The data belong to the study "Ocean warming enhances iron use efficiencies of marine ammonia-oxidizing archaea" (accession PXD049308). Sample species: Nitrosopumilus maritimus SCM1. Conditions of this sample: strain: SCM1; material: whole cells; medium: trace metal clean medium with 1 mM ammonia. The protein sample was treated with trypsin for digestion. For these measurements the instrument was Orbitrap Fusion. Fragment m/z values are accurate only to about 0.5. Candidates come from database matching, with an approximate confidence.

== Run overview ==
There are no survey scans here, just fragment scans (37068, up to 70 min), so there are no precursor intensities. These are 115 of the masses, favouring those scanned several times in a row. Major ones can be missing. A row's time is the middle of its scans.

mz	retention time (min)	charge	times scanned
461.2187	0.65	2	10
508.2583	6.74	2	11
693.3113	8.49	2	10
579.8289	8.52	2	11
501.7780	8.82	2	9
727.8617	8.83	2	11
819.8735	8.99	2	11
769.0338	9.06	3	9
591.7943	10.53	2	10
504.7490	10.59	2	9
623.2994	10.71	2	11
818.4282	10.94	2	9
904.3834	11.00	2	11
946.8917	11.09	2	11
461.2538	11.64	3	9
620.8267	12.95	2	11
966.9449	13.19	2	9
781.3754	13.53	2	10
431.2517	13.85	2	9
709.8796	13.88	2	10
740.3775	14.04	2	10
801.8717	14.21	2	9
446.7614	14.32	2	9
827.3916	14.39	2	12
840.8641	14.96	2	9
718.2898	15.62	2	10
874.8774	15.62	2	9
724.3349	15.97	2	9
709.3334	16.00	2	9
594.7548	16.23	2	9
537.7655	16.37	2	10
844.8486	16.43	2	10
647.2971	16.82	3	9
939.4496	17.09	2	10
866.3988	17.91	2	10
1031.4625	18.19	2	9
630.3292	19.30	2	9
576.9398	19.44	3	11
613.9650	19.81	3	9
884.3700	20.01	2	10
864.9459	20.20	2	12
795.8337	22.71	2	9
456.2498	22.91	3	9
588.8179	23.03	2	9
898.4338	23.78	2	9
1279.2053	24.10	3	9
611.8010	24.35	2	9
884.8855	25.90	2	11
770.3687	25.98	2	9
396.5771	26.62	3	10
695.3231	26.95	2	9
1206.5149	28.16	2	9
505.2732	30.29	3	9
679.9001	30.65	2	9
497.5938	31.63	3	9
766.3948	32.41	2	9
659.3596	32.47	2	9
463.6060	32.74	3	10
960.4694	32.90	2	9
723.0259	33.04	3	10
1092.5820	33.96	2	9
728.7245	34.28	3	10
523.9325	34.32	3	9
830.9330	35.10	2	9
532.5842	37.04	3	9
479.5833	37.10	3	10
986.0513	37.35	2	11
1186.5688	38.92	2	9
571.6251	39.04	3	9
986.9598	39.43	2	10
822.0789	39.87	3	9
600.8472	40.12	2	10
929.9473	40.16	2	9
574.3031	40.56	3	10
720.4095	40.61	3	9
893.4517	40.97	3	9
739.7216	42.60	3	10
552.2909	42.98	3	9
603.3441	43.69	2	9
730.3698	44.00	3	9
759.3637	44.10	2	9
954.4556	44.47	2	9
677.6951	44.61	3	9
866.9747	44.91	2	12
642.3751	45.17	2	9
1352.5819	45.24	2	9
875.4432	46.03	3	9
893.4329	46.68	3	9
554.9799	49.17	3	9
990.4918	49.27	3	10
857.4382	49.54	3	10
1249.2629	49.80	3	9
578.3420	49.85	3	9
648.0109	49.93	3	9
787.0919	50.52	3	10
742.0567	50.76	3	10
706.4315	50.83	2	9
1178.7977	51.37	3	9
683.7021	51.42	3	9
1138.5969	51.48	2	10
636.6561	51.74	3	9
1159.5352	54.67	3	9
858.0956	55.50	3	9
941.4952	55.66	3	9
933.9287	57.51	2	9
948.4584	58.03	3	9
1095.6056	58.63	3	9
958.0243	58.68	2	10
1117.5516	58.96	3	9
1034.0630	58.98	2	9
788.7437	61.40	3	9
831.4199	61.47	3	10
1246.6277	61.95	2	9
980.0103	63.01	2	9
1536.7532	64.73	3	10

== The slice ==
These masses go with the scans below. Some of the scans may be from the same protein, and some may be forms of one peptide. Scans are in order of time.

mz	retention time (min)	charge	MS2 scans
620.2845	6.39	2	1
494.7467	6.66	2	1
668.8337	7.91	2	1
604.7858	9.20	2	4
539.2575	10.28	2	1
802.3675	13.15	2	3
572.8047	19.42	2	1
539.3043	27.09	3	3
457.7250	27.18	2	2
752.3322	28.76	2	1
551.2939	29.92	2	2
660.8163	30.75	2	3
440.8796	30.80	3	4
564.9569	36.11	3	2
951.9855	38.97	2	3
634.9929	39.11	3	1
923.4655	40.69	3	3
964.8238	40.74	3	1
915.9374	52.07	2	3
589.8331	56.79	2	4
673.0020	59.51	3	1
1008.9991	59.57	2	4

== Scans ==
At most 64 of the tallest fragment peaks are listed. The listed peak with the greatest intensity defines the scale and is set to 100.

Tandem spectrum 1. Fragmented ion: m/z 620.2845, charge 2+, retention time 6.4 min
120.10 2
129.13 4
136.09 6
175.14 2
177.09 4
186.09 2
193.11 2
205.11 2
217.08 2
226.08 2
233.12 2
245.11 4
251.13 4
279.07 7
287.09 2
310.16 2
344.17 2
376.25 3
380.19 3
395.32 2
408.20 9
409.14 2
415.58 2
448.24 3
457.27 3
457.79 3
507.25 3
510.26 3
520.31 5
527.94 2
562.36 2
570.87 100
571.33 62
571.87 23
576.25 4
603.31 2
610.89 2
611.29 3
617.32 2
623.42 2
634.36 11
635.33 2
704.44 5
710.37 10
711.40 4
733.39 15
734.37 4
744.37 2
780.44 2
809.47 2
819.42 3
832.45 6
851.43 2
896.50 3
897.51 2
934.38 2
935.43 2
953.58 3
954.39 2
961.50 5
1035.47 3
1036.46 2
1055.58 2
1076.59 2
Assignments: [(175.14, "y1 +R"), (376.25, "y3 +SN"), (520.31, "y5 +GS"), (634.36, "y6 +N"), (733.39, "y7 +V"), (832.45, "y8 +V"), (961.50, "y9 +E"), (279.07, "b2 +YD"), (408.20, "b3 +E"), (507.25, "b4 +V"), (617.32, "y6-NH3"), (934.38, "b9-NH3"), (251.13, "a2"), (380.19, "a3"), (611.29, "precursor-H2O++"), (409.14, "b3 iso1"), (635.33, "y6 iso1"), (734.37, "y7 iso1")]
Proposed peptide: YDEVVNGSSNR - 99%

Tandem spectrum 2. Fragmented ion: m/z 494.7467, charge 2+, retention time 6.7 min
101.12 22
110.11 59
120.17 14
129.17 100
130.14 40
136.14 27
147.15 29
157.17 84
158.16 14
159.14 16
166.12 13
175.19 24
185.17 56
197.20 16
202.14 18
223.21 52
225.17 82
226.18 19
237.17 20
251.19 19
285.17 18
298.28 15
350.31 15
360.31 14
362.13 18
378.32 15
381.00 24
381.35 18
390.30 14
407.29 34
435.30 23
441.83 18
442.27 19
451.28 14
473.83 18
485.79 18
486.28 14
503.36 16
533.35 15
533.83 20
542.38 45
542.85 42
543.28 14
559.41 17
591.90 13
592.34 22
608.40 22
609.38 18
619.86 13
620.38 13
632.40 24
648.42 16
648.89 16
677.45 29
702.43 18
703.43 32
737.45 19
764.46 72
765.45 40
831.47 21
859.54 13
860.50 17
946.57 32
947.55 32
Assignments: [(175.19, "y1 +R"), (435.30, "y3 +PY"), (677.45, "y5 +LE"), (764.46, "y6 +S"), (451.28, "y7++ +H"), (225.17, "b2 +SH"), (157.17, "y1-H2O"), (407.29, "b4-H2O"), (197.20, "a2"), (485.79, "precursor-H2O++"), (110.11, "Imm-H"), (136.14, "Imm-Y"), (765.45, "y6 iso1")]
Proposed peptide: SHSLEPYR - 98%

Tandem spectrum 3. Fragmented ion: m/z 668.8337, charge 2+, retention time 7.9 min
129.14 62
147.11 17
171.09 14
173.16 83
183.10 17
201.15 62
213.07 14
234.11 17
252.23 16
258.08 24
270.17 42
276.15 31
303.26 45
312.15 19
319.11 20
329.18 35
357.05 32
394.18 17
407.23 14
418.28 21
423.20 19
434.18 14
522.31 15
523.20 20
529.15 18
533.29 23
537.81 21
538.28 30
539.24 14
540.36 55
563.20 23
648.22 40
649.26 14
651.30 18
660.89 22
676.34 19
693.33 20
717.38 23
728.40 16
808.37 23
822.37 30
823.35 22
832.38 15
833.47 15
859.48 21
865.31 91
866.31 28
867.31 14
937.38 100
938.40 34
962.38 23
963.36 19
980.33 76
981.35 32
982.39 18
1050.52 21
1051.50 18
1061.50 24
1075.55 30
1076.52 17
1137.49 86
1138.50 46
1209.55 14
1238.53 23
Assignments: [(147.11, "y1 +K"), (540.36, "y5"), (728.40, "y7 +ST"), (859.48, "y8 +M"), (1061.50, "y10 +SD"), (276.15, "b2 +KF"), (129.14, "y1-H2O"), (523.20, "y5-NH3"), (258.08, "b2-H2O"), (522.31, "y5-H2O or y10-H2O++")]
Proposed peptide: KFSDMSTPPQAK - 90%

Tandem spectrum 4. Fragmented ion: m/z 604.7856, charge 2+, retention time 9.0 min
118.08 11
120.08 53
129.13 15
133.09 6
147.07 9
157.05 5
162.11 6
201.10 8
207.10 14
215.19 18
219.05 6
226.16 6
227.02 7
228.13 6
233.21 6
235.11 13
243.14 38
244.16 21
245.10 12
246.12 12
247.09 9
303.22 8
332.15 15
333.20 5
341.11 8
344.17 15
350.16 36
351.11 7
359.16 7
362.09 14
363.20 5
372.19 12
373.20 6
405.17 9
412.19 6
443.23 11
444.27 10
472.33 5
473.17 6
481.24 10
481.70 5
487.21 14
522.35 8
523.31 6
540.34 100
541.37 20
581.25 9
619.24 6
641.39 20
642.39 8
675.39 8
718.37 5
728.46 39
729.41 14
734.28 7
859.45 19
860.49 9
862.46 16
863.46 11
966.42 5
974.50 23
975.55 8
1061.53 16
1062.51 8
Compared with scan 3, this peptide measures about 128.10 Da lighter. The peaks in common include that scan's y1, y5, y7, y8 and y10.
Assignments: [(147.07, "y1 +K"), (443.23, "y4 +PQA"), (540.34, "y5 +P"), (641.39, "y6 +T"), (728.46, "y7 +S"), (859.45, "y8 +M"), (974.50, "y9 +D"), (1061.53, "y10 +S"), (235.11, "b2 +FS"), (350.16, "b3 +D"), (481.24, "b4 +M"), (1062.51, "b10"), (129.13, "y1-H2O"), (201.10, "y2-NH3"), (332.15, "b3-H2O"), (207.10, "a2"), (522.35, "y5-H2O or y10-H2O++"), (351.11, "b3 iso1"), (541.37, "y5 iso1"), (642.39, "y6 iso1"), (729.41, "y7 iso1"), (860.49, "y8 iso1"), (975.55, "y9 iso1")]
Proposed peptide: FSDMSTPPQAK - 99%

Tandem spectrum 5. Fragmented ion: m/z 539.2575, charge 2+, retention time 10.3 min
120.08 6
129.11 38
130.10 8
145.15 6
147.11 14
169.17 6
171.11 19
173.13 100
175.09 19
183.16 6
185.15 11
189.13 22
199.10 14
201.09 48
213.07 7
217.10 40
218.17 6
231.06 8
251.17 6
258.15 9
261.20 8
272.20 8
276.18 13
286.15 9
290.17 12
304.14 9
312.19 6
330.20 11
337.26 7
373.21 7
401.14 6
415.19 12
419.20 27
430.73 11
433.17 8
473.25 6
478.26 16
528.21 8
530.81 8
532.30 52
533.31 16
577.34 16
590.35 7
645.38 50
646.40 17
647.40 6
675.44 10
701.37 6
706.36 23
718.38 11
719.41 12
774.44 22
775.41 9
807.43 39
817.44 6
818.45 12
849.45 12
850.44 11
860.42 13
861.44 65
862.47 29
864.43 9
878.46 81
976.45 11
Assignments: [(175.09, "y1 +R"), (290.17, "y2 +D"), (419.20, "y3 +E"), (532.30, "y4 +I"), (645.38, "y5 +L"), (774.44, "y6 +E"), (861.44, "y7 +S"), (976.45, "y8 +D"), (217.10, "b2 +TD"), (304.14, "b3 +S"), (433.17, "b4 +E"), (272.20, "y2-H2O"), (401.14, "y3-H2O"), (199.10, "b2-H2O"), (286.15, "b3-H2O"), (415.19, "b4-H2O"), (528.21, "b5-H2O"), (189.13, "a2"), (276.18, "a3"), (533.31, "y4 iso1"), (646.40, "y5 iso1"), (775.41, "y6 iso1"), (862.47, "y7 iso1")]
Proposed peptide: TDSELIEDR - 99%

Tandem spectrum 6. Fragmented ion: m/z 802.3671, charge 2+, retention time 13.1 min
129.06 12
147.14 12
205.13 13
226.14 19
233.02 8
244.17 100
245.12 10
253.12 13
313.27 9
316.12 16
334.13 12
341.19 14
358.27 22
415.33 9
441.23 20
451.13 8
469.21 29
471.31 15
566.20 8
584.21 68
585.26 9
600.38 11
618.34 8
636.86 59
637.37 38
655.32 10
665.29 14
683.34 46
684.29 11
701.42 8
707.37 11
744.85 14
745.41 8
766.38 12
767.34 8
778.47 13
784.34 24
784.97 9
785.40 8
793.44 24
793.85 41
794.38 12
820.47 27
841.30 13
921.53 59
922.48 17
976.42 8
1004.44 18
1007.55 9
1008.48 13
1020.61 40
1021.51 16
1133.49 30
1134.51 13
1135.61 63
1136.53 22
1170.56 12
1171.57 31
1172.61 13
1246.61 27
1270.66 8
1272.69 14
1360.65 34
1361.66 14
Assignments: [(147.14, "y1 +K"), (244.17, "y2 +P"), (358.27, "y3 +N"), (471.31, "y4 +L"), (600.38, "y5 +E"), (820.47, "y7 +GY"), (921.53, "y8 +T"), (1020.61, "y9 +V"), (1135.61, "y10 +D"), (1272.69, "y11 +H"), (636.86, "y11++"), (701.42, "y12++ +E"), (744.85, "y13++ +S"), (469.21, "b4"), (584.21, "b5 +D"), (683.34, "b6 +V"), (784.34, "b7 +T"), (841.30, "b8 +G"), (1004.44, "b9 +Y"), (1133.49, "b10 +E"), (1246.61, "b11 +L"), (1360.65, "b12 +N"), (129.06, "y1-H2O"), (226.14, "y2-H2O"), (341.19, "y3-NH3"), (745.41, "y6-H2O"), (451.13, "b4-H2O"), (566.20, "b5-H2O"), (665.29, "b6-H2O"), (766.38, "b7-H2O"), (441.23, "a4"), (655.32, "a6"), (976.42, "a9"), (793.85, "precursor-H2O++"), (585.26, "b5 iso1"), (684.29, "b6 iso1"), (922.48, "y8 iso1"), (1021.51, "y9 iso1"), (1134.51, "b10 iso1"), (1136.53, "y10 iso1"), (1361.66, "b12 iso1")]
Proposed peptide: DSEHDVTGYELNPK - 99%

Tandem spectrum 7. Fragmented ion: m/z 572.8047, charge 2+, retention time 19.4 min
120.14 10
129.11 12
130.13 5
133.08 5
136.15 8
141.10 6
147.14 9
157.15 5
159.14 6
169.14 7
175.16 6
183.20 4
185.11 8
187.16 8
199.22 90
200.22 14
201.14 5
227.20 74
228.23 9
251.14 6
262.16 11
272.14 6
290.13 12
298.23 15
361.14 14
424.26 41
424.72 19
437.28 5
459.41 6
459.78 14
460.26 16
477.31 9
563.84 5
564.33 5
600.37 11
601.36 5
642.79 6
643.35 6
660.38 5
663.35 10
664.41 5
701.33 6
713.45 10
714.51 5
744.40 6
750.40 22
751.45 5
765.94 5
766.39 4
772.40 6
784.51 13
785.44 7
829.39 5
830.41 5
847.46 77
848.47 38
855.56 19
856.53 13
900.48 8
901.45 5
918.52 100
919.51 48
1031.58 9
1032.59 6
Assignments: [(147.14, "y1 +K"), (262.16, "y2 +D"), (477.31, "y4 +NT"), (663.35, "y5 +W"), (750.40, "y6 +S"), (847.46, "y7 +P"), (424.26, "y7++"), (918.52, "y8 +A"), (459.78, "y8++"), (1031.58, "y9 +I"), (227.20, "b2 +II"), (298.23, "b3 +A"), (129.11, "y1-H2O"), (829.39, "y7-H2O"), (900.48, "y8-H2O"), (199.22, "a2"), (563.84, "precursor-H2O++"), (159.14, "Imm-W"), (664.41, "y5 iso1"), (751.45, "y6 iso1"), (848.47, "y7 iso1"), (919.51, "y8 iso1"), (1032.59, "y9 iso1")]
Proposed peptide: IIAPSWNTDK - 99%

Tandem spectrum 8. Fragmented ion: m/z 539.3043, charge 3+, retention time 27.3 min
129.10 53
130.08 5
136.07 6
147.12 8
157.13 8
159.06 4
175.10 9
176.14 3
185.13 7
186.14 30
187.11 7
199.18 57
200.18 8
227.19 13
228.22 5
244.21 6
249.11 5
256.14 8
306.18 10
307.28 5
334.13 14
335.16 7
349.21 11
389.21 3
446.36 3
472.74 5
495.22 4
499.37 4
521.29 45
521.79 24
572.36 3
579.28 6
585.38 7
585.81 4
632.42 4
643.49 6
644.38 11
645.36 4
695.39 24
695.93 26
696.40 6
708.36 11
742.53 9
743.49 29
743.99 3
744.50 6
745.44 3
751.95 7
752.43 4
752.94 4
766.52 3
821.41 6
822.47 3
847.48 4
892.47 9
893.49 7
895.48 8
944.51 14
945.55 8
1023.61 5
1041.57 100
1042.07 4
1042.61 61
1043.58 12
Assignments: [(147.12, "y1 +K"), (389.21, "y3 +LE"), (847.48, "y7"), (944.51, "y8 +P"), (472.74, "y8++"), (1041.57, "y9 +P"), (521.29, "y9++"), (585.38, "y10++ +K"), (695.39, "y12++ +YG"), (751.95, "y13++ +I"), (227.19, "b2 +II"), (129.10, "y1-H2O"), (742.53, "y6-H2O"), (199.18, "a2"), (644.38, "a6"), (136.07, "Imm-Y"), (945.55, "y8 iso1")]
Proposed peptide: IIYGKPPSLEELEK - 99%

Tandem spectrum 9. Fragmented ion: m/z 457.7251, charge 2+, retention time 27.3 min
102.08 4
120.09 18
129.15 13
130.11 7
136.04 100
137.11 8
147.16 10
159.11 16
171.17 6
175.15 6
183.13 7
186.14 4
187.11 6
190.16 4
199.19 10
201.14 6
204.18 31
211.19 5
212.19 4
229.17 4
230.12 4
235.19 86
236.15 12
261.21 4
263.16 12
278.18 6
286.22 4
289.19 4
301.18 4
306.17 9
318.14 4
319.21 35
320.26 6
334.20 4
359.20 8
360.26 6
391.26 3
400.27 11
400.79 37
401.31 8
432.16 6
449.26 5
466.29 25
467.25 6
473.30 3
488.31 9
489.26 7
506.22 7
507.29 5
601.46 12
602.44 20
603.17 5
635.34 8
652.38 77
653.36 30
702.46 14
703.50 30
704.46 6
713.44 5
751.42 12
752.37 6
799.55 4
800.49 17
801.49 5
Assignments: [(147.16, "y1 +K"), (204.18, "y2 +G"), (319.21, "y3 +D"), (466.29, "y4 +F"), (652.38, "y5 +W"), (751.42, "y6 +V"), (263.16, "b2 +YV"), (129.15, "y1-H2O"), (186.14, "y2-H2O"), (187.11, "y2-NH3"), (301.18, "y3-H2O"), (635.34, "y5-NH3"), (235.19, "a2"), (120.09, "Imm-F"), (159.11, "Imm-W"), (467.25, "y4 iso1"), (653.36, "y5 iso1"), (752.37, "y6 iso1")]
Proposed peptide: YVWFDGK - 99%

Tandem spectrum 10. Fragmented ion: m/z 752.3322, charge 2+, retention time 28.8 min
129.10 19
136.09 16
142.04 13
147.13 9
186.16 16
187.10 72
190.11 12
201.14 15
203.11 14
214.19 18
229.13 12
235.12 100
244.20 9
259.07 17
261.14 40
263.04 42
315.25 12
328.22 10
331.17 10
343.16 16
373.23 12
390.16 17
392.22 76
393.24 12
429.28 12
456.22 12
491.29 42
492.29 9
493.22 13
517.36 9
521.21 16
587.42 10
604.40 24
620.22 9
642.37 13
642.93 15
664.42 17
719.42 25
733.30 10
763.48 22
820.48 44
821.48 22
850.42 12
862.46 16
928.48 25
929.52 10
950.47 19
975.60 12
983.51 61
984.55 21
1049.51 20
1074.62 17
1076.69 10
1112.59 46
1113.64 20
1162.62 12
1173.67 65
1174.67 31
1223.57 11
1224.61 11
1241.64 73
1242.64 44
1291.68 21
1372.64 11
Assignments: [(147.13, "y1 +K"), (261.14, "y2 +N"), (491.29, "y4 +VM"), (604.40, "y5 +I"), (719.42, "y6 +D"), (820.48, "y7 +T"), (983.51, "y8 +Y"), (1112.59, "y9 +E"), (1241.64, "y10 +E"), (1372.64, "y11 +M"), (263.04, "b2 +MM"), (521.21, "b4 +EE"), (129.10, "y1-H2O"), (244.20, "y2-NH3"), (587.42, "y5-NH3"), (1223.57, "y10-H2O"), (1224.61, "y10-NH3"), (235.12, "a2"), (493.22, "a4"), (392.22, "y3 or b3"), (136.09, "Imm-Y"), (492.29, "y4 iso1"), (821.48, "y7 iso1"), (984.55, "y8 iso1"), (1113.64, "y9 iso1"), (1242.64, "y10 iso1")]
Proposed peptide: MMEEYTDIVMNK - 99%

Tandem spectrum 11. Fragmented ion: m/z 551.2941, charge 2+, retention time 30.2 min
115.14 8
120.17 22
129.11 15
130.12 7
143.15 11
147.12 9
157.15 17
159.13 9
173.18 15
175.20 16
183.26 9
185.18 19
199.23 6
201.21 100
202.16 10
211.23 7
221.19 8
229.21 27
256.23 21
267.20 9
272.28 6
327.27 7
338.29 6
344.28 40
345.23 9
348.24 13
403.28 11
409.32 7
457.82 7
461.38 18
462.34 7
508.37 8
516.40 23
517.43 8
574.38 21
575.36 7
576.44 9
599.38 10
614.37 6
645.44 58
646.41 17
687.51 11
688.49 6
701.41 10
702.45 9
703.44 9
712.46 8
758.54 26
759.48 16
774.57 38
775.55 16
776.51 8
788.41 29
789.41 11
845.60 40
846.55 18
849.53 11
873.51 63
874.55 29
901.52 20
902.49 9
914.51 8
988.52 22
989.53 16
Assignments: [(175.20, "y1 +R"), (403.28, "y3 +VE"), (516.40, "y4 +I"), (645.44, "y5 +E"), (758.54, "y6 +I"), (873.51, "y7 +D"), (229.21, "b2 +DL"), (344.28, "b3 +D"), (157.15, "y1-H2O"), (211.23, "b2-H2O"), (327.27, "b3-NH3"), (201.21, "a2"), (517.43, "y4 iso1"), (646.41, "y5 iso1"), (759.48, "y6 iso1"), (874.55, "y7 iso1")]
Proposed peptide: DLDIEIVER - 99%

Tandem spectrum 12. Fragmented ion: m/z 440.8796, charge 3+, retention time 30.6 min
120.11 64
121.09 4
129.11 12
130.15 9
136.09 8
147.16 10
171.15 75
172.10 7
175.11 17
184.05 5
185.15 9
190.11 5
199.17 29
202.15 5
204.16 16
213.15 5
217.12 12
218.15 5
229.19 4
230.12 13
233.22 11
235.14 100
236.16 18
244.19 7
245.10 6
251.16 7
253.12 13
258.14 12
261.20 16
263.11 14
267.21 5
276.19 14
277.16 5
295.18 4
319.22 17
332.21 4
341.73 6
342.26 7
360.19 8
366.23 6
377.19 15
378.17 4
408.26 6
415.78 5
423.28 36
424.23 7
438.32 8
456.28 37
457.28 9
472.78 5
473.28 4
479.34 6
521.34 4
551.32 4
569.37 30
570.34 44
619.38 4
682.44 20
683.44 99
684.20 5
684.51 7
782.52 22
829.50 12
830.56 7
Assignments: [(147.16, "y1 +K"), (204.16, "y2 +G"), (319.22, "y3 +D"), (456.28, "y4 +H"), (569.37, "y5 +I"), (682.44, "y6 +L"), (341.73, "y6++"), (829.50, "y7 +F"), (472.78, "y8++ +D"), (263.11, "b2 +DF"), (377.19, "b3 +N"), (129.11, "y1-H2O"), (438.32, "y4-H2O"), (276.19, "y5-H2O++"), (360.19, "b3-NH3"), (235.14, "a2"), (120.11, "Imm-F"), (378.17, "b3 iso1"), (457.28, "y4 iso1"), (830.56, "y7 iso1")]
Proposed peptide: DFNDFLIHDGK - 99%

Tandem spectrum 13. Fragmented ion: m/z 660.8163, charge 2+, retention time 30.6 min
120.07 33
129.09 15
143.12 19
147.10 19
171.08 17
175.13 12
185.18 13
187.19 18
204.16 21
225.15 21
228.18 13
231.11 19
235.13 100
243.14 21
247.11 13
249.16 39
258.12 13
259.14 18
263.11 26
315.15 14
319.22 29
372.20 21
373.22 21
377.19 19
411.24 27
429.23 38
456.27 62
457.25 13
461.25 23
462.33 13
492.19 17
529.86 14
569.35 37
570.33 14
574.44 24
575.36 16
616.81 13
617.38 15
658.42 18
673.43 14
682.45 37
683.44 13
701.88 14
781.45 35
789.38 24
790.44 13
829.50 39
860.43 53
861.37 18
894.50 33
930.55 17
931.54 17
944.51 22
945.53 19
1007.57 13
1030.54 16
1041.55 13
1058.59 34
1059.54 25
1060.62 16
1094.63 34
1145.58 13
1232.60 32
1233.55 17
The same neutral mass as scan 12, in a different charge state and at about the same time. The peaks in common include that scan's b3, y1, y2, y3, y4, y5, y6 and y7.
Assignments: [(147.10, "y1 +K"), (204.16, "y2 +G"), (319.22, "y3 +D"), (456.27, "y4 +H"), (569.35, "y5 +I"), (682.45, "y6 +L"), (829.50, "y7 +F"), (944.51, "y8 +D"), (1058.59, "y9 +N"), (529.86, "y9++"), (263.11, "b2 +DF"), (377.19, "b3 +N"), (492.19, "b4 +D"), (129.09, "y1-H2O"), (187.19, "y2-NH3"), (1041.55, "y9-NH3"), (235.13, "a2"), (120.07, "Imm-F"), (457.25, "y4 iso1"), (570.33, "y5 iso1"), (683.44, "y6 iso1"), (1059.54, "y9 iso1")]
Proposed peptide: DFNDFLIHDGK - 99%

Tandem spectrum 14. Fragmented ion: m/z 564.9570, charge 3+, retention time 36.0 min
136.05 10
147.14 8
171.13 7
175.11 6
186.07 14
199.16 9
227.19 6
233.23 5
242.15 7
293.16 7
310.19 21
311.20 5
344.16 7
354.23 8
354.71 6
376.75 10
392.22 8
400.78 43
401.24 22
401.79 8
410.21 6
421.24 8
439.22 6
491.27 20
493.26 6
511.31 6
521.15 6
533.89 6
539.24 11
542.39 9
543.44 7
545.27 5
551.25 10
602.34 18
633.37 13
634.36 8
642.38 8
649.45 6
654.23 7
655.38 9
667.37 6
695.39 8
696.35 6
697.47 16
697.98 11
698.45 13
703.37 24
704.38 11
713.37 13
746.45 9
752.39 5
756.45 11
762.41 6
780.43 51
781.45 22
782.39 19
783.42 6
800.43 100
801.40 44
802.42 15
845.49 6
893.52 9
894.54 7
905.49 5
Assignments: [(147.14, "y1 +K"), (310.19, "y2 +Y"), (439.22, "y3 +E"), (602.34, "y4 +Y"), (703.37, "y5 +T"), (800.43, "y6 +P"), (400.78, "y6++"), (242.15, "b2 +LK"), (186.07, "b3++ +E"), (633.37, "b5 +DF"), (780.43, "b6 +F"), (893.52, "b7 +L"), (293.16, "y2-NH3"), (421.24, "y3-H2O"), (354.23, "b3-NH3"), (762.41, "b6-H2O"), (136.05, "Imm-Y"), (704.38, "y5 iso1"), (781.45, "b6 iso1"), (801.40, "y6 iso1")]
Proposed peptide: LKEDFFLPTYEYK - 99%

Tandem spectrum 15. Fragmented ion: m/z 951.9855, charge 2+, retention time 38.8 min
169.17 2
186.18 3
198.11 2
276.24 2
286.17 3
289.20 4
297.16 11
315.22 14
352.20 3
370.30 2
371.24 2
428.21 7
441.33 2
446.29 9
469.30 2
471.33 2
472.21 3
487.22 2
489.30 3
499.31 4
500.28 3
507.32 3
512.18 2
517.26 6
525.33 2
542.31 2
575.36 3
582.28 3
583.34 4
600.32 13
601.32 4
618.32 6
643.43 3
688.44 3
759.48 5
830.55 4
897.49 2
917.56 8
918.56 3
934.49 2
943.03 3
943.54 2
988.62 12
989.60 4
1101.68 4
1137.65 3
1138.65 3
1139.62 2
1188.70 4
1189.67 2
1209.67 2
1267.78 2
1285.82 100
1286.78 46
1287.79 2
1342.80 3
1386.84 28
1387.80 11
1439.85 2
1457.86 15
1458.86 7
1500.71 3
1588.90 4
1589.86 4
Assignments: [(276.24, "y2 +TR"), (575.36, "y5 +EGI"), (688.44, "y6 +L"), (759.48, "y7 +A"), (830.55, "y8 +A"), (917.56, "y9 +S"), (988.62, "y10 +A"), (1101.68, "y11 +L"), (1188.70, "y12 +S"), (1285.82, "y13 +P"), (643.43, "y13++"), (1386.84, "y14 +T"), (1457.86, "y15 +A"), (1588.90, "y16 +M"), (315.22, "b3 +EGQ"), (517.26, "b5 +MA"), (618.32, "b6 +T"), (371.24, "y3-H2O"), (1267.78, "y13-H2O"), (169.17, "b2-H2O"), (297.16, "b3-H2O"), (428.21, "b4-H2O"), (499.31, "b5-H2O"), (600.32, "b6-H2O"), (897.49, "b9-H2O"), (489.30, "a5"), (446.29, "y4 or b4"), (943.03, "precursor-H2O++"), (918.56, "y9 iso1"), (989.60, "y10 iso1"), (1189.67, "y12 iso1"), (1286.78, "y13 iso1"), (1387.80, "y14 iso1"), (1458.86, "y15 iso1"), (1589.86, "y16 iso1")]
Proposed peptide: EGQMATPSLASAALEGITR - 99%

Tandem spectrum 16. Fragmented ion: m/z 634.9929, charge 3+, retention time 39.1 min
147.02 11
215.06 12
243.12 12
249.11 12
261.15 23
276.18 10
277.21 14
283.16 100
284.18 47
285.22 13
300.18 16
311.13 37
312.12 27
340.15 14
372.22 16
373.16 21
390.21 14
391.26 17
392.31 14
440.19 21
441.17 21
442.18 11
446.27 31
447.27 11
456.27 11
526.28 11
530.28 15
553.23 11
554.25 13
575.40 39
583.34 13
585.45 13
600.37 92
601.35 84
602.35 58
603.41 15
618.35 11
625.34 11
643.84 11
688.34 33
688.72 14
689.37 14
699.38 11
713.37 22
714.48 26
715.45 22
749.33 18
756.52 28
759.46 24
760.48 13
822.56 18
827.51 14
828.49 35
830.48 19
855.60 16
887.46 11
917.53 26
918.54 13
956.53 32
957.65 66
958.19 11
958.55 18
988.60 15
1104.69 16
Same neutral mass as scan 15, in a different charge state and at about the same time. Recurring here: scan 15's y2, y5, y6, y7, y8, y9, y10 and y13++.
Assignments: [(276.18, "y2 +TR"), (446.27, "y4 +GI"), (575.40, "y5 +E"), (688.34, "y6 +L"), (759.46, "y7 +A"), (830.48, "y8 +A"), (917.53, "y9 +S"), (988.60, "y10 +A"), (643.84, "y13++ +PSL"), (887.46, "y18++"), (618.35, "b6"), (372.22, "y3-NH3"), (447.27, "y4 iso1"), (760.48, "y7 iso1"), (918.54, "y9 iso1")]
Proposed peptide: EGQMATPSLASAALEGITR - 99%

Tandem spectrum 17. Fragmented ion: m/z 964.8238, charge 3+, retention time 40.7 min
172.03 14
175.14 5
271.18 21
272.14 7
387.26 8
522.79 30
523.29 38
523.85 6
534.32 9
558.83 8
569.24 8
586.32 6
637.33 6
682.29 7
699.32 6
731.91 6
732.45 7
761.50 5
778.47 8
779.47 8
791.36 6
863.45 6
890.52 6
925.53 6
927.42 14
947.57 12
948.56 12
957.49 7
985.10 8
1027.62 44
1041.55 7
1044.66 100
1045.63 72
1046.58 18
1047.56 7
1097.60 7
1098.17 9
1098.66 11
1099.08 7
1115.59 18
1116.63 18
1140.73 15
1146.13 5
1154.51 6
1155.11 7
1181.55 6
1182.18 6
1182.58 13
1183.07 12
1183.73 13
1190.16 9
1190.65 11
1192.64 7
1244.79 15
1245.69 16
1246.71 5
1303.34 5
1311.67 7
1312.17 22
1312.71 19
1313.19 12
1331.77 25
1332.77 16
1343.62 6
Assignments: [(175.14, "y1 +R"), (387.26, "y3 +IV"), (534.32, "y4 +F"), (761.50, "y6 +NI"), (890.52, "y7 +E"), (947.57, "y8 +G"), (1044.66, "y9 +P"), (523.29, "y9++"), (1115.59, "y10 +A"), (1331.77, "y12 +SE"), (1311.67, "y24++"), (172.03, "b2 +NG"), (271.18, "b3 +V"), (586.32, "b6 +DEA"), (699.32, "b7 +I"), (925.53, "b9 +LL"), (731.91, "b14++"), (1027.62, "y9-NH3"), (1098.66, "y10-NH3"), (569.24, "b6-NH3"), (682.29, "b7-NH3"), (1244.79, "y11 or b24-H2O++"), (1045.63, "y9 iso1"), (1332.77, "y12 iso1")]
Proposed peptide: NGVDEAILLDHNGNVSEAPGENIFIVR - 99%

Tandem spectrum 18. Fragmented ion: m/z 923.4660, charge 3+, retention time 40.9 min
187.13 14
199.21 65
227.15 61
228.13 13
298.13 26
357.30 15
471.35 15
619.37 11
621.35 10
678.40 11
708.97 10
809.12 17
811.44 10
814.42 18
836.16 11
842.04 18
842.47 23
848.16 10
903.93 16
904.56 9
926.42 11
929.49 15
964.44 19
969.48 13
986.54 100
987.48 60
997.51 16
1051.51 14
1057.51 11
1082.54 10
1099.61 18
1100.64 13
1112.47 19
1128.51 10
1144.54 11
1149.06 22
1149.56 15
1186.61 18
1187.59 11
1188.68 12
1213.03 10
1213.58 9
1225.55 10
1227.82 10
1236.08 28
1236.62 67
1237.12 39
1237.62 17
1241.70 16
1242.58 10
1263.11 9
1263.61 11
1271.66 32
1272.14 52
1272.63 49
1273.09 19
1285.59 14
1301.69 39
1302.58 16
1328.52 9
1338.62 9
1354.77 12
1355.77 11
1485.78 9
Against scan 7, this peptide measures about 1623.78 Da heavier. Shared peaks include that scan's b2 and b3. Moved by the same mass, divided by the ion's charge: scan 7's y7++ to 1236.08 (y22++ here), y8++ to 1271.66 (y23++ here).
Assignments: [(357.30, "y3 +PIK"), (471.35, "y4 +N"), (814.42, "y7 +NND"), (929.49, "y8 +D"), (986.54, "y9 +G"), (1099.61, "y10 +I"), (1186.61, "y11 +S"), (1301.69, "y12 +D"), (1144.54, "y20++"), (1236.08, "y22++ +PS"), (1271.66, "y23++ +A"), (848.16, "y23+++"), (1328.52, "y24++ +I"), (227.15, "b2 +II"), (298.13, "b3 +A"), (1241.70, "b11"), (621.35, "b11++"), (1354.77, "b12 +L"), (1149.56, "b21++"), (1082.54, "y10-NH3"), (199.21, "a2"), (969.48, "y9-NH3 or b18-NH3++"), (987.48, "y9 iso1"), (1100.64, "y10 iso1"), (1242.58, "b11 iso1"), (1302.58, "y12 iso1"), (1355.77, "b12 iso1")]
Proposed peptide: IIAPSWNTDKDLIDSIGDNNDNPIK - 99%

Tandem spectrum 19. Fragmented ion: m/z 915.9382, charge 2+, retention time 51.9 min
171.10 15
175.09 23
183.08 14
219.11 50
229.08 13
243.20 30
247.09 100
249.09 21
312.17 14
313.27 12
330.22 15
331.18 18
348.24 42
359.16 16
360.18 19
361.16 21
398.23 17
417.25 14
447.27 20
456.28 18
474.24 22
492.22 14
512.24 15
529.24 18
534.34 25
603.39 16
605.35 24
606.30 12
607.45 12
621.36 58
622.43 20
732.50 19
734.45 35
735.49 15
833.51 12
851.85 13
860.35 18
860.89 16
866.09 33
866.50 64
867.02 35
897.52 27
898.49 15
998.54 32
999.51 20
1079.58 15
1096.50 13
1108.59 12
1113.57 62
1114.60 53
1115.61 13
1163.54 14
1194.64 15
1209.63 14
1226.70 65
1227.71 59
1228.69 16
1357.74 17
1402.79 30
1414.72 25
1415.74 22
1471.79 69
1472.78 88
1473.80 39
Assignments: [(348.24, "y3 +SNK"), (447.27, "y4 +V"), (534.34, "y5 +S"), (621.36, "y6 +S"), (734.45, "y7 +L"), (897.52, "y8 +Y"), (998.54, "y9 +T"), (1113.57, "y10 +D"), (1226.70, "y11 +L"), (1357.74, "y12 +M"), (1414.72, "y13 +G"), (1471.79, "y14 +G"), (247.09, "b2 +DM"), (360.18, "b3 +I"), (417.25, "b4 +G"), (474.24, "b5 +G"), (605.35, "b6 +M"), (833.51, "b8 +LD"), (243.20, "y2-H2O"), (330.22, "y3-H2O"), (331.18, "y3-NH3"), (603.39, "y6-H2O"), (1209.63, "y11-NH3"), (229.08, "b2-H2O"), (456.28, "b5-H2O"), (1079.58, "b10-H2O"), (219.11, "a2"), (606.30, "b6 iso1"), (622.43, "y6 iso1"), (735.49, "y7 iso1"), (898.49, "y8 iso1"), (999.51, "y9 iso1"), (1114.60, "y10 iso1"), (1227.71, "y11 iso1"), (1415.74, "y13 iso1")]
Proposed peptide: DMIGGMLDTYLSSVSNK - 99%

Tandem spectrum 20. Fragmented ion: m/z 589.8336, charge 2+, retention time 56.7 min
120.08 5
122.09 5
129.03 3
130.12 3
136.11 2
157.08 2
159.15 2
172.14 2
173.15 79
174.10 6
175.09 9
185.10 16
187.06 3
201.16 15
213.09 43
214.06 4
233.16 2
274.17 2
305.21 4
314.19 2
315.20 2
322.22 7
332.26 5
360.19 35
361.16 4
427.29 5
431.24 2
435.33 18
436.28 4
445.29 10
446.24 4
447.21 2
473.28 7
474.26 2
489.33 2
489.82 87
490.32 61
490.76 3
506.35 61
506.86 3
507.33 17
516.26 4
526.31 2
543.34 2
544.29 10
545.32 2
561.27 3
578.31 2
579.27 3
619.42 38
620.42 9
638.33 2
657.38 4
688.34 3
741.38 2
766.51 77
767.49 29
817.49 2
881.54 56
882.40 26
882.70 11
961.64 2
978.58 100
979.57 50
Assignments: [(175.09, "y1 +R"), (322.22, "y2 +F"), (435.33, "y3 +I"), (506.35, "y4 +A"), (619.42, "y5 +L"), (766.51, "y6 +F"), (881.54, "y7 +D"), (978.58, "y8 +P"), (489.82, "y8++"), (201.16, "b2 +SL"), (305.21, "y2-NH3"), (489.33, "y4-NH3"), (961.64, "y8-NH3"), (173.15, "a2"), (120.08, "Imm-F"), (436.28, "y3 iso1"), (620.42, "y5 iso1"), (767.49, "y6 iso1"), (882.40, "y7 iso1"), (979.57, "y8 iso1")]
Proposed peptide: SLPDFLAIFR - 99%

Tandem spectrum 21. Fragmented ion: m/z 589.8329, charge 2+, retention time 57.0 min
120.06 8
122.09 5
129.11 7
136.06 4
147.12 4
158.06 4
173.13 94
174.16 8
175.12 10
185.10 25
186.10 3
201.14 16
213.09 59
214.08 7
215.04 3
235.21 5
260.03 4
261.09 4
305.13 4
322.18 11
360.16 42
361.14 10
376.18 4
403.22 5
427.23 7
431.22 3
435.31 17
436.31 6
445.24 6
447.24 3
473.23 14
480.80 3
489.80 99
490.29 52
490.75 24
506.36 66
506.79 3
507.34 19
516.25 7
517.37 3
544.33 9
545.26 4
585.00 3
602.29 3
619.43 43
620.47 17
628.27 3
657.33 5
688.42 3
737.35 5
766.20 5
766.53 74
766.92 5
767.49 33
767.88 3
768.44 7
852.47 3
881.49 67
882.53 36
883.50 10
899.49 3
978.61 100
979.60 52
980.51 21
The same precursor as scan 20 and at about the same time. The peaks in common include that scan's y2, y3, y4, y5, y6, y7, y8 and y8++.
Assignments: [(175.12, "y1 +R"), (322.18, "y2 +F"), (435.31, "y3 +I"), (506.36, "y4 +A"), (619.43, "y5 +L"), (766.53, "y6 +F"), (881.49, "y7 +D"), (978.61, "y8 +P"), (489.80, "y8++"), (201.14, "b2 +SL"), (158.06, "y1-NH3"), (305.13, "y2-NH3"), (173.13, "a2"), (120.06, "Imm-F"), (436.31, "y3 iso1"), (620.47, "y5 iso1"), (882.53, "y7 iso1"), (979.60, "y8 iso1")]
Proposed peptide: SLPDFLAIFR - 99%

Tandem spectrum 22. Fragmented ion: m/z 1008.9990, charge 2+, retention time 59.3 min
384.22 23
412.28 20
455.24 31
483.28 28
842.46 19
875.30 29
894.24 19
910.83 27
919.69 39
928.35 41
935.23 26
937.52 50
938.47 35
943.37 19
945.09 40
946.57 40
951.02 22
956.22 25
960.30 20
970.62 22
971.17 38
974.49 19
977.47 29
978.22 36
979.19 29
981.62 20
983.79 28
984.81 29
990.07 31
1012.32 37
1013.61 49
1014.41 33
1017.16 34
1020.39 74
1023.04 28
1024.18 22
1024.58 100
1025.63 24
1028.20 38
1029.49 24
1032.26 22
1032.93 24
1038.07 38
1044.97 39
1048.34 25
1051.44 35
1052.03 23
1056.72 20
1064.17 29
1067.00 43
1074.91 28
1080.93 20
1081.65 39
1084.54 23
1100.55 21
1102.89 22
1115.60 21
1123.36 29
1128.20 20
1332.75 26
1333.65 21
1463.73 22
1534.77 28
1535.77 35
Assignments: [(937.52, "y8"), (1084.54, "y9 +F"), (1332.75, "y11 +FT"), (1463.73, "y12 +M"), (1534.77, "y13 +A"), (384.22, "b4"), (483.28, "b5 +V"), (455.24, "a5"), (938.47, "y8 iso1"), (1333.65, "y11 iso1")]
Proposed peptide: APTNVAMFTFPFGDLFNK - 85%

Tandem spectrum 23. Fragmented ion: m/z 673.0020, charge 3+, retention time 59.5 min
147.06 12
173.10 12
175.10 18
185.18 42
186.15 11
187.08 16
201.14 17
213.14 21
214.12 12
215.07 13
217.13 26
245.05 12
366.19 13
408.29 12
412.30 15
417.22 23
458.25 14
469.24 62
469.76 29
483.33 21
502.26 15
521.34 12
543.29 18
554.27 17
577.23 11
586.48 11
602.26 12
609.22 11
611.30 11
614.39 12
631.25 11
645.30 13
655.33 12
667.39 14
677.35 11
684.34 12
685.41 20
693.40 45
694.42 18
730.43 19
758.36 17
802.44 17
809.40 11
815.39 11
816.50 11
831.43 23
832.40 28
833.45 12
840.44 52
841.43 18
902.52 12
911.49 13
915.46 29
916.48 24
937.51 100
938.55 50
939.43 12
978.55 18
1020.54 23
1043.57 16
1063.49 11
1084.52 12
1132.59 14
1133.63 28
Same neutral mass as scan 22, in a different charge state and at about the same time. The peaks in common include scan 22's b5, y8 and y9.
Assignments: [(147.06, "y1 +K"), (408.29, "y3 +FN"), (521.34, "y4 +L"), (693.40, "y6 +GD"), (840.44, "y7 +F"), (937.51, "y8 +P"), (469.24, "y8++"), (1084.52, "y9 +F"), (483.33, "b5"), (554.27, "b6 +A"), (685.41, "b7 +M"), (832.40, "b8 +F"), (366.19, "b4-H2O"), (815.39, "b8-NH3"), (915.46, "b9-H2O"), (458.25, "b9-H2O++"), (694.42, "y6 iso1"), (833.45, "b8 iso1"), (841.43, "y7 iso1"), (938.55, "y8 iso1")]
Proposed peptide: APTNVAMFTFPFGDLFNK - 99%

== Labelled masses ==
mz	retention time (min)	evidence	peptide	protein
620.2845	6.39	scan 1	YDEVVNGSSNR	purQ
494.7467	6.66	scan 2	SHSLEPYR	Uncharacterized protein (A9A462)
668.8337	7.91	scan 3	KFSDMSTPPQAK	ilvE
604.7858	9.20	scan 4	FSDMSTPPQAK	ilvE
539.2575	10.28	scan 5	TDSELIEDR	corA
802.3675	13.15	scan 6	DSEHDVTGYELNPK	Dehydrogenase (Flavoprotein)-like protein (A9A471)
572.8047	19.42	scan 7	IIAPSWNTDK	Uncharacterized protein (A9A462)
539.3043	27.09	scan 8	IIYGKPPSLEELEK	Dehydrogenase (Flavoprotein)-like protein (A9A471)
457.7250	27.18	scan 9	YVWFDGK	ilvE
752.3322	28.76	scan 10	MMEEYTDIVMNK	ilvE
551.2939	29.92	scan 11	DLDIEIVER	ilvE
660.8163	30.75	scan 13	DFNDFLIHDGK	Dehydrogenase (Flavoprotein)-like protein (A9A471)
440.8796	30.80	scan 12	DFNDFLIHDGK	Dehydrogenase (Flavoprotein)-like protein (A9A471)
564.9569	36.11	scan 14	LKEDFFLPTYEYK	Dehydrogenase (Flavoprotein)-like protein (A9A471)
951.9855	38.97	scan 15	EGQMATPSLASAALEGITR	ilvE
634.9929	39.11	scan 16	EGQMATPSLASAALEGITR	ilvE
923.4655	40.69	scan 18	IIAPSWNTDKDLIDSIGDNNDNPIK	Uncharacterized protein (A9A462)
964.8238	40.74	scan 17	NGVDEAILLDHNGNVSEAPGENIFIVR	ilvE
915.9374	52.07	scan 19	DMIGGMLDTYLSSVSNK	corA
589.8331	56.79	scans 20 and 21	SLPDFLAIFR	Dehydrogenase (Flavoprotein)-like protein (A9A471)
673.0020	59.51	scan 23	APTNVAMFTFPFGDLFNK	ilvE
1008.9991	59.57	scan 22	APTNVAMFTFPFGDLFNK	ilvE

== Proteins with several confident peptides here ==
- Scans 2, 7 and 18: 3 peptides of Uncharacterized protein (Nmar_0350, A9A462). These scans cover residues 46-70 and 75-82 of its 392 residues.
- Scans 3, 4, 9, 10, 11, 15, 16, 17, 22 and 23: 8 peptides of Branched-chain-amino-acid aminotransferase (ilvE, A9A316). These scans cover residues 8-14, 117-134, 146-157, 175-220, 229-237 and 282-293 of its 305 residues.
- Scans 5 and 19: 2 peptides of Magnesium transport protein CorA (corA, A9A3H0). These scans cover residues 434-442 and 466-482 of its 547 residues.
- Scans 6, 8, 12, 13, 14, 20 and 21: 5 peptides of Dehydrogenase (Flavoprotein)-like protein (Nmar_0359, A9A471). These scans cover residues 16-29, 55-65, 102-115, 134-146 and 299-308 of its 332 residues.